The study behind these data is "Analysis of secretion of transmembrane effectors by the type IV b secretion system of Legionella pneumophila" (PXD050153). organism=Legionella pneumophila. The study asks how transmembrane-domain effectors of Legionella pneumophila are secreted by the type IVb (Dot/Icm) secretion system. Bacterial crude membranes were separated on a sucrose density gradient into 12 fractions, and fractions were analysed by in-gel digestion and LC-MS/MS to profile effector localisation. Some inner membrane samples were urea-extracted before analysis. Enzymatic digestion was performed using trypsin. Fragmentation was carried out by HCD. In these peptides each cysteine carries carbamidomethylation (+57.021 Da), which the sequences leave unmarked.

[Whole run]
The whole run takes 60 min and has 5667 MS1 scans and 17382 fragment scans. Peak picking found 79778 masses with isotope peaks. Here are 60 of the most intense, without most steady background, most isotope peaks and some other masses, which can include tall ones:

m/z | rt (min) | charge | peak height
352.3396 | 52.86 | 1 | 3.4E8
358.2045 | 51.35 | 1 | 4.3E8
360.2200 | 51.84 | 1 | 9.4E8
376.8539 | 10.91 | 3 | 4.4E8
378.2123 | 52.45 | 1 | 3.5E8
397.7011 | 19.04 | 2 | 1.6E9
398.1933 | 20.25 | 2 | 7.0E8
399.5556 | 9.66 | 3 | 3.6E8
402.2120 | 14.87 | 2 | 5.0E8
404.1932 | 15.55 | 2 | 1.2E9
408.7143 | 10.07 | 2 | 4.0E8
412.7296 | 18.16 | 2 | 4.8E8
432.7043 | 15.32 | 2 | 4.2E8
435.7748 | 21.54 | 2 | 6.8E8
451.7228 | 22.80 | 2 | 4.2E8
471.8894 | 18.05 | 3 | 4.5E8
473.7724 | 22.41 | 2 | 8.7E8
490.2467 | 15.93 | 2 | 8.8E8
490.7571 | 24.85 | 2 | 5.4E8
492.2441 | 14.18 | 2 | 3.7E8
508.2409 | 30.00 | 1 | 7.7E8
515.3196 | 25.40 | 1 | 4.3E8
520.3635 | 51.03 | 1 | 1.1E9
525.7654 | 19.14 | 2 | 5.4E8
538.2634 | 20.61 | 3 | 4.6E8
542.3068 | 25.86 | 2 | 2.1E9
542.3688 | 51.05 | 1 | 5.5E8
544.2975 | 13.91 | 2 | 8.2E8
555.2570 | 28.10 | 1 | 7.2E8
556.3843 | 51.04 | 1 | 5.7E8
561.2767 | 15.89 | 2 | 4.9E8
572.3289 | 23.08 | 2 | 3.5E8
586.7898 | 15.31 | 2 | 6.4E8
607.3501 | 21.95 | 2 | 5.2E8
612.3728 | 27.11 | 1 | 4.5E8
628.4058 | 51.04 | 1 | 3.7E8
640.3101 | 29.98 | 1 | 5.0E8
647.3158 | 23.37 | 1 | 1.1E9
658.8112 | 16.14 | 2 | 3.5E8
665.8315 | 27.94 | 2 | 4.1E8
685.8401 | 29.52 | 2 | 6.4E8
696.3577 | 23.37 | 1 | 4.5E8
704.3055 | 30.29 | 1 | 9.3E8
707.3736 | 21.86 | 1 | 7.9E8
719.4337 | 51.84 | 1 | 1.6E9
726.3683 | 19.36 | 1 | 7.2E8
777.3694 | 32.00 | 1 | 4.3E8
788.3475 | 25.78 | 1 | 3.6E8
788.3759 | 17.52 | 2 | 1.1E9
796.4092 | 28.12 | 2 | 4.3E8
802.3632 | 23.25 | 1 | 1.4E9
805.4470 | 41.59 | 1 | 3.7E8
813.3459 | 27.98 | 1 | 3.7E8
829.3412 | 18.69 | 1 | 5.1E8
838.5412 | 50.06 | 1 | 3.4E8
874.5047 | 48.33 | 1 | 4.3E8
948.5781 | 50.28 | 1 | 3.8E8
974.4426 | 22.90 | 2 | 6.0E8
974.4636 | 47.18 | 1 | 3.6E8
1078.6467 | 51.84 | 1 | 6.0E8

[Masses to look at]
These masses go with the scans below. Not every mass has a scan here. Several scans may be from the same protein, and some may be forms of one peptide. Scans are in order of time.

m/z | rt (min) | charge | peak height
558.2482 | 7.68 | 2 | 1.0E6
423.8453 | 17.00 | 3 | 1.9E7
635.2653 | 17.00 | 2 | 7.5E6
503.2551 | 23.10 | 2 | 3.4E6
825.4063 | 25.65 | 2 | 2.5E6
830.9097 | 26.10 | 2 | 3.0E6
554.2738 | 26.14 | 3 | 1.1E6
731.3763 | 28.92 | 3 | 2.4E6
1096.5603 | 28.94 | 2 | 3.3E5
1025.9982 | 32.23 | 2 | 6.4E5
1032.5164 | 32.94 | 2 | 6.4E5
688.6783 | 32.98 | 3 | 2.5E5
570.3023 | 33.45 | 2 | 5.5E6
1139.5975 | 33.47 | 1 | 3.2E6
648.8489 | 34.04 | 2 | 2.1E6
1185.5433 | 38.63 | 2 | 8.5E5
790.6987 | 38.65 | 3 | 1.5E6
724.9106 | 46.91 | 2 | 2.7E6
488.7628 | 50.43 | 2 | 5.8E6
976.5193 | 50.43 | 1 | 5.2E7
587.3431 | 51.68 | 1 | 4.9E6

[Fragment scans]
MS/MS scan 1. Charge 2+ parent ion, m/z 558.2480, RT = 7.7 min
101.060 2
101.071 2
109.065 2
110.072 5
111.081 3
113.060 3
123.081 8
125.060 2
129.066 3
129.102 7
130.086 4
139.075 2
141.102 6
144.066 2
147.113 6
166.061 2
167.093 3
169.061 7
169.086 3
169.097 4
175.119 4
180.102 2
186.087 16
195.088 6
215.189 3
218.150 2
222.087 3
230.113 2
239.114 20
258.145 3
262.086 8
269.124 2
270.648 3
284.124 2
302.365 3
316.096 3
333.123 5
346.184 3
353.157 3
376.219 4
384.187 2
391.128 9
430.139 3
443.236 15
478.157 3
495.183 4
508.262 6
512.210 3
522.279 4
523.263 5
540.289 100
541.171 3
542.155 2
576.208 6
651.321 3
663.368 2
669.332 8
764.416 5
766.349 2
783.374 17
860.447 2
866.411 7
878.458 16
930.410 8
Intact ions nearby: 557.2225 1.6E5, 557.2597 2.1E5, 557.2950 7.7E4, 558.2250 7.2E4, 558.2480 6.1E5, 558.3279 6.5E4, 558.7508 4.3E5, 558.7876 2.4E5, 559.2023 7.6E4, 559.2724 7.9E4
Peak identities: 175.119 [y1] | 346.184 [y3] | 443.236 [y4] | 540.289 [y5] | 270.648 [y5 2+] | 669.332 [y6] | 783.374 [y7] | 930.410 [y8] | 186.087 [b2] | 333.123 [b3] | 576.208 [b5] | 523.263 [y5-NH3] | 651.321 [y6-H2O] | 766.349 [y7-NH3] | 866.411 [y8-CH4SO] | 169.061 [b2-NH3] | 269.124 [b3-CH4SO] | 316.096 [b3-NH3] | 430.139 [b4-NH3] | 512.210 [b5-CH4SO] | 262.086 [int. M(ox)N] | 391.128 [int. M(ox)NE] | 101.071 [imm(Q)]
Ranking:
1. GQM(ox)NEPPGNR	near certain, 99%

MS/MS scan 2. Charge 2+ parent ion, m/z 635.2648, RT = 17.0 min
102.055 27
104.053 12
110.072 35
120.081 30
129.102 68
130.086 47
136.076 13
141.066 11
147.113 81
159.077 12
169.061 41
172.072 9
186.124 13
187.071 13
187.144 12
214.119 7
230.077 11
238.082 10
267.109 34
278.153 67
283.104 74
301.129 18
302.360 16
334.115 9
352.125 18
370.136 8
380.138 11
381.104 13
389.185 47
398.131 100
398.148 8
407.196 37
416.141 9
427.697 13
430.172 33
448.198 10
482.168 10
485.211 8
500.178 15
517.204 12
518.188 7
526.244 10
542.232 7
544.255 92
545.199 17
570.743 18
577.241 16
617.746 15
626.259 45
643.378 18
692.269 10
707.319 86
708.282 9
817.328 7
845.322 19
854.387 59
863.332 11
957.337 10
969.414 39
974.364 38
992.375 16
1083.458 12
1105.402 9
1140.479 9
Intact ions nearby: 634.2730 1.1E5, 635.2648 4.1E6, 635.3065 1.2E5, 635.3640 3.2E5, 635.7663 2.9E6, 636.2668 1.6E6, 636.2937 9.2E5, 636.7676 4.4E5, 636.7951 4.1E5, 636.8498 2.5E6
Peak identities: 147.113 [y1] | 278.153 [y2] | 407.196 [y3] | 544.255 [y4] | 707.319 [y5] | 854.387 [y6] | 427.697 [y6 2+] | 969.414 [y7] | 485.211 [y7 2+] | 1083.458 [y8] | 542.232 [y8 2+] | 1140.479 [y9] | 570.743 [y9 2+] | 187.071 [b2] | 416.141 [b4] | 863.332 [b7] | 992.375 [b8] | 129.102 [y1-H2O] | 130.086 [y1-NH3] | 389.185 [y3-H2O] | 526.244 [y4-H2O] | 169.061 [b2-H2O] | 283.104 [b3-H2O] | 398.131 [b4-H2O] | 545.199 [b5-H2O] | 845.322 [b7-H2O] | 974.364 [b8-H2O] | 1105.402 [b9-H2O] | 102.055 [a1] | 159.077 [a2] | 626.259 [parent-H2O 2+] | 172.072 [int. GN] | 230.077 [int. ND] | 267.109 [int. HE] | 301.129 [int. YH] | 380.138 [int. HEM-H2O] | 398.148 [int. HEM] | 430.172 [int. YHE] | 448.198 [int. FYH] | 577.241 [int. FYHE] | 104.053 [imm(M)] | 110.072 [imm(H)] | 120.081 [imm(F)] | 136.076 [imm(Y)]
Ranking:
1. EGNDFYHEMK	near certain, 99%

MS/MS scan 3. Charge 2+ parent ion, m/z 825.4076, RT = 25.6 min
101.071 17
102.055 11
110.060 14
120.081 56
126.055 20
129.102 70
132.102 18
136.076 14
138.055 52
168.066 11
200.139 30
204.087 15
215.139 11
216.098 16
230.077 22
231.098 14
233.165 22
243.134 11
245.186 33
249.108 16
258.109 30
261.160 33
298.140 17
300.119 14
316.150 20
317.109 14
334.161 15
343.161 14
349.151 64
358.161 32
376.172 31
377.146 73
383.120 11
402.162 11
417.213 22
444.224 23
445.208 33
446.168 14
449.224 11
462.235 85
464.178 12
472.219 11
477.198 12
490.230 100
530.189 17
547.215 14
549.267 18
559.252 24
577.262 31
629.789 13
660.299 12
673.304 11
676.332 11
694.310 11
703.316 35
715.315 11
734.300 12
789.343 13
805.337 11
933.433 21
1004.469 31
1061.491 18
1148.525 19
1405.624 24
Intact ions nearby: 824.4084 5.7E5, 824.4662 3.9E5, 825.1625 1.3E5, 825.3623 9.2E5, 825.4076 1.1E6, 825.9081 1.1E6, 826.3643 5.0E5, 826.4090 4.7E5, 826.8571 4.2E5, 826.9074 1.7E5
Peak identities: 132.102 [y1] | 245.186 [y2] | 200.139 [b2] | 676.332 [b6] | 933.433 [b8] | 1004.469 [b9] | 1061.491 [b10] | 1148.525 [b11] | 1405.624 [b13] | 703.316 [b13 2+] | 629.789 [b12-H2O 2+] | 694.310 [b13-H2O 2+] | 101.071 [imm(Q)] | 102.055 [imm(E)] | 136.076 [imm(Y)]
Ranking:
1. KAPSYEEQAGSQELL	near certain, 99%

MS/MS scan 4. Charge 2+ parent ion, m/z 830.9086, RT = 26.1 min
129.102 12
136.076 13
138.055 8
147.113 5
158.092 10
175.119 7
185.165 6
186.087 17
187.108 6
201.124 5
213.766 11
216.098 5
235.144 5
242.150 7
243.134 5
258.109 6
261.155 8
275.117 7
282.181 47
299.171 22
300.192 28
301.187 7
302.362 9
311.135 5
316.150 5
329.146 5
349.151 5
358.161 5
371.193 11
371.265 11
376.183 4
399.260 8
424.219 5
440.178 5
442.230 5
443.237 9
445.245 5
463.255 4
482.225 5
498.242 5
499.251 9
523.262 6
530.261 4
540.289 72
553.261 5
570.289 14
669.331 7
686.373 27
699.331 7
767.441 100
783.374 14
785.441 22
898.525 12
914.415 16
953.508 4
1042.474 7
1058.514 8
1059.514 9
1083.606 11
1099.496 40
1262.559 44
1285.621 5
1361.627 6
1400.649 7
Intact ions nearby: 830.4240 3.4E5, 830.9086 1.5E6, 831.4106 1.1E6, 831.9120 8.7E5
Against scan 1, this peptide measures about 545.32 Da heavier. Recurring here: that scan's y1, y4, y5, y6 and y7.
Peak identities: 175.119 [y1] | 443.237 [y4] | 540.289 [y5] | 669.331 [y6] | 783.374 [y7] | 914.415 [y8] | 1042.474 [y9] | 1099.496 [y10] | 1262.559 [y11] | 1361.627 [y12] | 187.108 [b2] | 300.192 [b3] | 399.260 [b4] | 158.092 [y1-NH3] | 523.262 [y5-NH3] | 282.181 [b3-H2O] | 371.265 [a4] | 186.087 [int. GQ] | 201.124 [int. SL] | 349.151 [int. YGQ] | 463.255 [int. SLVY] | 136.076 [imm(Y)]
Ranking:
1. VSLVYGQMNEPPGNR	near certain, 99%

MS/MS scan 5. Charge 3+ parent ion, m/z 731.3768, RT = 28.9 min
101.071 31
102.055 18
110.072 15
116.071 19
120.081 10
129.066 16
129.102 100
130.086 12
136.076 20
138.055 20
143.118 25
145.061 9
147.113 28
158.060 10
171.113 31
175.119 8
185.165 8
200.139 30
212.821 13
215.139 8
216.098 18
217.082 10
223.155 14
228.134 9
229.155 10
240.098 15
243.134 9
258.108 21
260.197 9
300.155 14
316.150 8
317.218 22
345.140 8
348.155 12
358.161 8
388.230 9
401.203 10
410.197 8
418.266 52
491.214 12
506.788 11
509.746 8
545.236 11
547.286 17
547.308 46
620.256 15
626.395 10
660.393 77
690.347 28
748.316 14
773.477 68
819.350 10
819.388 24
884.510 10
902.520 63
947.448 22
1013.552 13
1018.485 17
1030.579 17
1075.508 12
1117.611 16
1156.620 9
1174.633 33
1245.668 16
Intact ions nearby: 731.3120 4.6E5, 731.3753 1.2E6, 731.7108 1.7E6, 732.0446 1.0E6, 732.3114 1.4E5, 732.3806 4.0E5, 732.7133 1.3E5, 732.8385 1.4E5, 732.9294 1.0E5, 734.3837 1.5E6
Peak identities: 147.113 [y1] | 260.197 [y2] | 317.218 [y3] | 418.266 [y4] | 547.308 [y5] | 660.393 [y6] | 773.477 [y7] | 902.520 [y8] | 1030.579 [y9] | 1117.611 [y10] | 1174.633 [y11] | 1245.668 [y12] | 200.139 [b2] | 547.286 [b5] | 690.347 [b6] | 819.388 [b7] | 410.197 [b7 2+] | 947.448 [b8] | 1018.485 [b9] | 509.746 [b9 2+] | 1075.508 [b10] | 129.102 [y1-H2O] | 130.086 [y1-NH3] | 884.510 [y8-H2O] | 1013.552 [y9-NH3] | 506.788 [y9-H2O 2+] | 1156.620 [y11-H2O] | 129.066 [int. AG] | 143.118 [int. GI-CO] | 145.061 [int. GS] | 171.113 [int. GI] | 215.139 [int. EL-CO] | 216.098 [int. SQ] | 240.098 [int. EQ-H2O] | 243.134 [int. EL] | 258.108 [int. EQ] | 345.140 [int. SQE] | 348.155 [int. PSY] | 401.203 [int. LETG] | 491.214 [int. PSYE(me)] | 620.256 [int. PSYE(me)E] | 748.316 [int. PSYE(me)EQ] | 101.071 [imm(Q)] | 102.055 [imm(E)] | 136.076 [imm(Y)]
Ranking:
1. KAPSYE(me)EQAGSQELLETGIK	very likely, 85%

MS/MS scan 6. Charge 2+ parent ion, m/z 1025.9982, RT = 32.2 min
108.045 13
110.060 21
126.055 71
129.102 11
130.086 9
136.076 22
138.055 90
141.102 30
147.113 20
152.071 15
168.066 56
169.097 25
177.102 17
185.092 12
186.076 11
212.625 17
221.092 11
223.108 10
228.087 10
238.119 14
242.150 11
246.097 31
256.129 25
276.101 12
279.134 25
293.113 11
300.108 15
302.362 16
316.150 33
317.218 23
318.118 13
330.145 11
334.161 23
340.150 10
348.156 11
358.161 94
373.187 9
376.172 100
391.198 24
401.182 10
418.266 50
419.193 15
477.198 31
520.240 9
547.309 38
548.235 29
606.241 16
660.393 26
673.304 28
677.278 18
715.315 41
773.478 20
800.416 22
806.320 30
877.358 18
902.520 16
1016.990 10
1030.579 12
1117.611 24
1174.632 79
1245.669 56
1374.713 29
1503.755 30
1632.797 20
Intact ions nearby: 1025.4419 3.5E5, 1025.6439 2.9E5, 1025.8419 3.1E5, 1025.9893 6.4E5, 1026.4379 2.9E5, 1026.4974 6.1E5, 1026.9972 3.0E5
Relative to scan 5, the neutral mass is about 141.13 Da lighter. The peaks in common include that scan's y5, y6, y7, y8, y9, y10, y11 and y12. Shifted by that mass: scan 5's b8 to 806.320 (b7 here), b9 to 877.358 (b8 here).
Peak identities: 147.113 [y1] | 317.218 [y3] | 418.266 [y4] | 547.309 [y5] | 660.393 [y6] | 773.478 [y7] | 902.520 [y8] | 1030.579 [y9] | 1117.611 [y10] | 1174.632 [y11] | 1245.669 [y12] | 1374.713 [y13] | 1503.755 [y14] | 1632.797 [y15] | 169.097 [b2] | 256.129 [b3] | 419.193 [b4] | 548.235 [b5] | 677.278 [b6] | 806.320 [b7] | 877.358 [b8] | 129.102 [y1-H2O] | 130.086 [y1-NH3] | 238.119 [b3-H2O] | 401.182 [b4-H2O] | 141.102 [a2] | 391.198 [a4] | 520.240 [a5] | 1016.990 [parent-H2O 2+] | 185.092 [int. PS] | 293.113 [int. YE] | 330.145 [int. PSY-H2O] | 348.156 [int. PSY] | 477.198 [int. PSYE] | 606.241 [int. PSYEE] | 136.076 [imm(Y)]
Ranking:
1. APSYEEQ(deam)AGSQELLETGIK	near certain, 99%

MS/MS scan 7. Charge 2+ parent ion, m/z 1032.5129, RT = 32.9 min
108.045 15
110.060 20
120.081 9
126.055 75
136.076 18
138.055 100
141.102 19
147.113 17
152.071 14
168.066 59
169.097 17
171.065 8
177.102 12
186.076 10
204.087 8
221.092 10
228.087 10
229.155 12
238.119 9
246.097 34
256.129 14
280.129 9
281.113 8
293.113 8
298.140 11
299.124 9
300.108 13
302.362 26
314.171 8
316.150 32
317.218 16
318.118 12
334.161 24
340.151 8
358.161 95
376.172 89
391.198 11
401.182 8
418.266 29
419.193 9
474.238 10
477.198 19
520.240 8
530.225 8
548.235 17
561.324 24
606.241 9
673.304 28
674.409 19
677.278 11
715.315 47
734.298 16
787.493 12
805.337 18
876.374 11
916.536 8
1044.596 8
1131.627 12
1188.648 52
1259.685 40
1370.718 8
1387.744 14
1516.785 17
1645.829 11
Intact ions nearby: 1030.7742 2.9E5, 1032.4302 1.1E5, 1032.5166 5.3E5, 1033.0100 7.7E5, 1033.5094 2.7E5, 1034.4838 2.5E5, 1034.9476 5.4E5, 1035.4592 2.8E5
Compared with scan 5, this peptide measures about 128.10 Da lighter. Shared peaks include that scan's y1, y3 and y4. Shifted by that mass: scan 5's b5 to 419.193 (b4 here).
Peak identities: 147.113 [y1] | 317.218 [y3] | 418.266 [y4] | 561.324 [y5] | 674.409 [y6] | 787.493 [y7] | 916.536 [y8] | 1044.596 [y9] | 1131.627 [y10] | 1188.648 [y11] | 1259.685 [y12] | 1387.744 [y13] | 1516.785 [y14] | 1645.829 [y15] | 169.097 [b2] | 256.129 [b3] | 419.193 [b4] | 548.235 [b5] | 677.278 [b6] | 805.337 [b7] | 876.374 [b8] | 1370.718 [y13-NH3] | 238.119 [b3-H2O] | 401.182 [b4-H2O] | 530.225 [b5-H2O] | 141.102 [a2] | 391.198 [a4] | 520.240 [a5] | 477.198 [int. PSYE] | 606.241 [int. PSYEE] | 734.298 [int. PSYEEQ] | 136.076 [imm(Y)]
Ranking:
1. APSYEEQAGSQELLE(me)TGIK	very likely, 90%

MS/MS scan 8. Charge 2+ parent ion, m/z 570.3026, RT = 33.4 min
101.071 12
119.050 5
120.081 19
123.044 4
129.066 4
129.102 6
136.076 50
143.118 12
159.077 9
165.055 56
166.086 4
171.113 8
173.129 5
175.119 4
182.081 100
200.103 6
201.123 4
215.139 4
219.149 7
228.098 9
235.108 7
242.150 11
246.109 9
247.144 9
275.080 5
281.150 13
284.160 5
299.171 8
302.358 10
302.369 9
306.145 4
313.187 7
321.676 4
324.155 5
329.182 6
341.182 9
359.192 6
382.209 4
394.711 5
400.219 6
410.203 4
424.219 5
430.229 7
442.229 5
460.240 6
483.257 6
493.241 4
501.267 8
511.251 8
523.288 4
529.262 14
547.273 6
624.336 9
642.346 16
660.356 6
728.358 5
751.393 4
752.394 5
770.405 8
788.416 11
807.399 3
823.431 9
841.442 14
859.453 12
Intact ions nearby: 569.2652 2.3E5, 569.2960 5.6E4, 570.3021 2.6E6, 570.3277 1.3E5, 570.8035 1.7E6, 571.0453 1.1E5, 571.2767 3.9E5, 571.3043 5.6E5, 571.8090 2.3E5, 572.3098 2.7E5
Peak identities: 182.081 [y1] | 281.150 [y2] | 159.077 [b2] | 246.109 [b3] | 359.192 [b4] | 460.240 [b5] | 547.273 [b6] | 660.356 [b7] | 788.416 [b8] | 859.453 [b9] | 228.098 [b3-H2O] | 341.182 [b4-H2O] | 442.229 [b5-H2O] | 529.262 [b6-H2O] | 642.346 [b7-H2O] | 770.405 [b8-H2O] | 841.442 [b9-H2O] | 143.118 [int. AV-CO] | 171.113 [int. AV] | 173.129 [int. SI-CO] | 200.103 [int. QA] | 201.123 [int. SI] | 215.139 [int. IT] | 242.150 [int. IQ] | 299.171 [int. QAV] | 313.187 [int. IQA] | 329.182 [int. SIQ] | 400.219 [int. SIQA] | 430.229 [int. TSIQ] | 101.071 [imm(Q)] | 136.076 [imm(Y)]
Ranking:
1. TGSITSIQAVY	near certain, 99%

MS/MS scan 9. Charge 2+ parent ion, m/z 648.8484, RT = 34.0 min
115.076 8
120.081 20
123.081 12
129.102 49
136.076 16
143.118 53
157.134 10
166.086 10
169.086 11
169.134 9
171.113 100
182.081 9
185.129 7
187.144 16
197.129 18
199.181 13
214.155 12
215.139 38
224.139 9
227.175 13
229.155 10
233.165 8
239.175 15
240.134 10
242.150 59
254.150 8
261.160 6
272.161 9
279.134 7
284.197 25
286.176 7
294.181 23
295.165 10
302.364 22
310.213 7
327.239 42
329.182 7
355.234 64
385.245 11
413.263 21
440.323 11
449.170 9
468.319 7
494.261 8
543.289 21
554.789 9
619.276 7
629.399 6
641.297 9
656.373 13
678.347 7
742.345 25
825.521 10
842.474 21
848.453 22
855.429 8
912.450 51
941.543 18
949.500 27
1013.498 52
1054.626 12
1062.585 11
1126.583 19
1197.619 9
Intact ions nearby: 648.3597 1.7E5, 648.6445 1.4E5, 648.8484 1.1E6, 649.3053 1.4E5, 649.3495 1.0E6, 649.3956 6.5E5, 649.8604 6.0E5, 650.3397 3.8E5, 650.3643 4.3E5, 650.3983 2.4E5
Peak identities: 166.086 [y1] | 294.181 [y2] | 494.261 [y4] | 641.297 [y5] | 742.345 [y6] | 855.429 [y7] | 912.450 [y8] | 1013.498 [y9] | 1126.583 [y10] | 1197.619 [y11] | 171.113 [b2] | 284.197 [b3] | 385.245 [b4] | 678.347 [y6-CH4SO] | 848.453 [y8-CH4SO] | 949.500 [y9-CH4SO] | 1062.585 [y10-CH4SO] | 554.789 [y10-H2O 2+] | 143.118 [a2] | 254.150 [int. LTG-H2O] | 272.161 [int. LTG] | 286.176 [int. ALT] | 329.182 [int. AEK] | 449.170 [int. TM(ox)AE] | 120.081 [imm(F)]
Ranking:
1. VALTGLTM(ox)AEKF	near certain, 99%

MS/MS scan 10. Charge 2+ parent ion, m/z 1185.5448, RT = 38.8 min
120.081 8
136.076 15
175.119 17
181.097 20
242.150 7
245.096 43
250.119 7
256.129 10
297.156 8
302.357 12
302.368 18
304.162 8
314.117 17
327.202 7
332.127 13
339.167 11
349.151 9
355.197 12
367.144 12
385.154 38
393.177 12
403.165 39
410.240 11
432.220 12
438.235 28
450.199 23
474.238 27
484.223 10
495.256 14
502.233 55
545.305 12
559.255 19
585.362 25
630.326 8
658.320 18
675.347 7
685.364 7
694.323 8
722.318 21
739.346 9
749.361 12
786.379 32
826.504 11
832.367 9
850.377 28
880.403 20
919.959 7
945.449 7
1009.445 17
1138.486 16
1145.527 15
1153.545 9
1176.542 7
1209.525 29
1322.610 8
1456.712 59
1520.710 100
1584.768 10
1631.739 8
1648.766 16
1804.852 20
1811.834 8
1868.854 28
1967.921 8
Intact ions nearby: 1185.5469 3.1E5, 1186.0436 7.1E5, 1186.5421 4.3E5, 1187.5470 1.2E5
Peak identities: 175.119 [y1] | 304.162 [y2] | 432.220 [y3] | 545.305 [y4] | 749.361 [y6] | 880.403 [y7] | 1009.445 [y8] | 1138.486 [y9] | 1209.525 [y10] | 1322.610 [y11] | 1520.710 [y13] | 1648.766 [y14] | 1811.834 [y15] | 1868.854 [y16] | 1967.921 [y17] | 245.096 [b2] | 332.127 [b3] | 403.165 [b4] | 502.233 [b5] | 559.255 [b6] | 722.318 [b7] | 850.377 [b8] | 685.364 [y6-CH4SO] | 945.449 [y8-CH4SO] | 1145.527 [y10-CH4SO] | 1456.712 [y13-CH4SO] | 1584.768 [y14-CH4SO] | 1631.739 [y14-NH3] | 1804.852 [y16-CH4SO] | 181.097 [b2-CH4SO] | 314.117 [b3-H2O] | 339.167 [b4-CH4SO] | 385.154 [b4-H2O] | 438.235 [b5-CH4SO] | 484.223 [b5-H2O] | 495.256 [b6-CH4SO] | 658.320 [b7-CH4SO] | 786.379 [b8-CH4SO] | 832.367 [b8-H2O] | 474.238 [a5] | 694.323 [a7] | 1153.545 [parent-CH4SO 2+] | 1176.542 [parent-H2O 2+] | 242.150 [int. LQ] | 256.129 [int. PSA] | 349.151 [int. GYQ] | 355.197 [int. PSAV] | 136.076 [imm(Y)]
Ranking:
1. M(ox)PSAVGYQPTLAEEMGM(ox)LQER	near certain, 98%

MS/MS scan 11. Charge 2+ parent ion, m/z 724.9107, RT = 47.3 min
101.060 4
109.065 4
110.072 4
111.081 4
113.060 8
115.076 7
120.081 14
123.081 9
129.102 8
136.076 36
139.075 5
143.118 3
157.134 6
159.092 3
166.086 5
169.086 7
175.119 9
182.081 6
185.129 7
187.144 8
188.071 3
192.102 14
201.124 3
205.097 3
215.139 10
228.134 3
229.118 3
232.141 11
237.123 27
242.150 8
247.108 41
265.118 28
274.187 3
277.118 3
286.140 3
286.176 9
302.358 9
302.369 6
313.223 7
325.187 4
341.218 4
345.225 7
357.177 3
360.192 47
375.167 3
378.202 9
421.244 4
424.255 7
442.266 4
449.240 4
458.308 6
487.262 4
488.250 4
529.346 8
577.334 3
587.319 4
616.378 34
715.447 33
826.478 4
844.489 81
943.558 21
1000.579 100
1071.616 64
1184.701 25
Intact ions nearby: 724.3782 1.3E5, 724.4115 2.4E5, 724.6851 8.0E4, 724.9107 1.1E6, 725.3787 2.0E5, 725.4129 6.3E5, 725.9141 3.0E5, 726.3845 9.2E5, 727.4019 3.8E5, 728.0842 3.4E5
Peak identities: 175.119 [y1] | 232.141 [y2] | 345.225 [y3] | 458.308 [y4] | 529.346 [y5] | 616.378 [y6] | 715.447 [y7] | 844.489 [y8] | 943.558 [y9] | 1000.579 [y10] | 1071.616 [y11] | 1184.701 [y12] | 265.118 [b2] | 378.202 [b3] | 449.240 [b4] | 826.478 [y8-H2O] | 247.108 [b2-H2O] | 360.192 [b3-H2O] | 488.250 [b5-H2O] | 587.319 [b6-H2O] | 237.123 [a2] | 421.244 [a4] | 157.134 [int. LA-CO] | 185.129 [int. LA] | 187.144 [int. TL-CO] | 201.124 [int. VE-CO] | 215.139 [int. TL] | 228.134 [int. AGV] | 229.118 [int. VE] | 242.150 [int. LAG] | 286.140 [int. GVE] | 286.176 [int. TLA] | 341.218 [int. LAGV] | 357.177 [int. AGVE] | 136.076 [imm(Y)]
Ranking:
1. YTLAGVEVSALLGR	near certain, 99%

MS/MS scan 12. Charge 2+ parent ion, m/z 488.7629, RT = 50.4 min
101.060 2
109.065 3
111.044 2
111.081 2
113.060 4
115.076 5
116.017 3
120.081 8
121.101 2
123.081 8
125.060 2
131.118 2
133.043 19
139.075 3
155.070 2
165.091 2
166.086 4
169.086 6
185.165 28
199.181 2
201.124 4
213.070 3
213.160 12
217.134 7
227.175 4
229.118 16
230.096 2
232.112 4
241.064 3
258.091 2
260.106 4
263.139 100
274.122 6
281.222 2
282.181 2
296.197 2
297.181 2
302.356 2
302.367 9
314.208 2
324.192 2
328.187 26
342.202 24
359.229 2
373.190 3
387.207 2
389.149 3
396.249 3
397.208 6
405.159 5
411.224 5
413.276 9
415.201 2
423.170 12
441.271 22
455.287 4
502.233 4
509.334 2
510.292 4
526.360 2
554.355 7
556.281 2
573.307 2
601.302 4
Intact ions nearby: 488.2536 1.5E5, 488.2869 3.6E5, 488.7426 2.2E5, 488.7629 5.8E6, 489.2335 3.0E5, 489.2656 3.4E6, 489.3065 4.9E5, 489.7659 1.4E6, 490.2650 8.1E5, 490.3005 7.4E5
Peak identities: 166.086 [y1] | 263.139 [y2] | 423.170 [y3] | 213.160 [b2] | 328.187 [b3] | 441.271 [b4] | 554.355 [b5] | 405.159 [y3-H2O] | 185.165 [a2] | 413.276 [a4] | 526.360 [a5] | 199.181 [int. LL-CO] | 201.124 [int. ID-CO] | 227.175 [int. LL] | 229.118 [int. ID] | 230.096 [int. CP-CO] | 258.091 [int. CP] | 274.122 [int. LC] | 342.202 [int. IDL] | 387.207 [int. LLC] | 455.287 [int. IDLL] | 502.233 [int. DLLC] | 120.081 [imm(F)] | 133.043 [imm(C(cam))]
Ranking:
1. VIDLLCPF	near certain, 99%

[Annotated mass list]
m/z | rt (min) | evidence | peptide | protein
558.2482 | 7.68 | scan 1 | GQM(ox)NEPPGNR | atpD
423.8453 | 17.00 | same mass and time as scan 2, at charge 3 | EGNDFYHEMK | atpD
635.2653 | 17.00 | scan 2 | EGNDFYHEMK | atpD
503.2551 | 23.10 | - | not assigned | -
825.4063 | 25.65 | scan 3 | KAPSYEEQAGSQELL | atpD
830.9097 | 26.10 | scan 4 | VSLVYGQMNEPPGNR | atpD
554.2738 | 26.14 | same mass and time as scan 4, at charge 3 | VSLVYGQMNEPPGNR | atpD
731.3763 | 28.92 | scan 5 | KAPSYE(me)EQAGSQELLETGIK | atpD
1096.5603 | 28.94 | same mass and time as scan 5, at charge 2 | KAPSYE(me)EQAGSQELLETGIK | atpD
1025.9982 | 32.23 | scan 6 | APSYEEQ(deam)AGSQELLETGIK | atpD
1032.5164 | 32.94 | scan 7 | APSYEEQAGSQELLE(me)TGIK | atpD
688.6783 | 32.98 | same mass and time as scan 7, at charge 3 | APSYEEQAGSQELLE(me)TGIK | atpD
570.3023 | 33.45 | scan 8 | TGSITSIQAVY | atpD
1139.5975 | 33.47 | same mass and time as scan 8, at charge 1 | TGSITSIQAVY | atpD
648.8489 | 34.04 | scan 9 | VALTGLTM(ox)AEKF | atpD
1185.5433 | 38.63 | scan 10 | M(ox)PSAVGYQPTLAEEMGM(ox)LQER | atpD
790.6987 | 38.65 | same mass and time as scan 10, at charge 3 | M(ox)PSAVGYQPTLAEEMGM(ox)LQER | atpD
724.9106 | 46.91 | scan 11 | YTLAGVEVSALLGR | atpD
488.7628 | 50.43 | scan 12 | VIDLLCPF | atpD
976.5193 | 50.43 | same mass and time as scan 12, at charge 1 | VIDLLCPF | atpD
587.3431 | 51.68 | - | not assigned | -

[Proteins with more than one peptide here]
- Scans 1, 2, 3, 4, 5, 6, 7, 8, 9, 10, 11 and 12: 11 peptides of ATP synthase subunit beta (atpD, Q5ZRA1). These scans cover residues 111-138, 184-193, 201-215, 218-229, 246-280 and 286-296 of its 458 residues.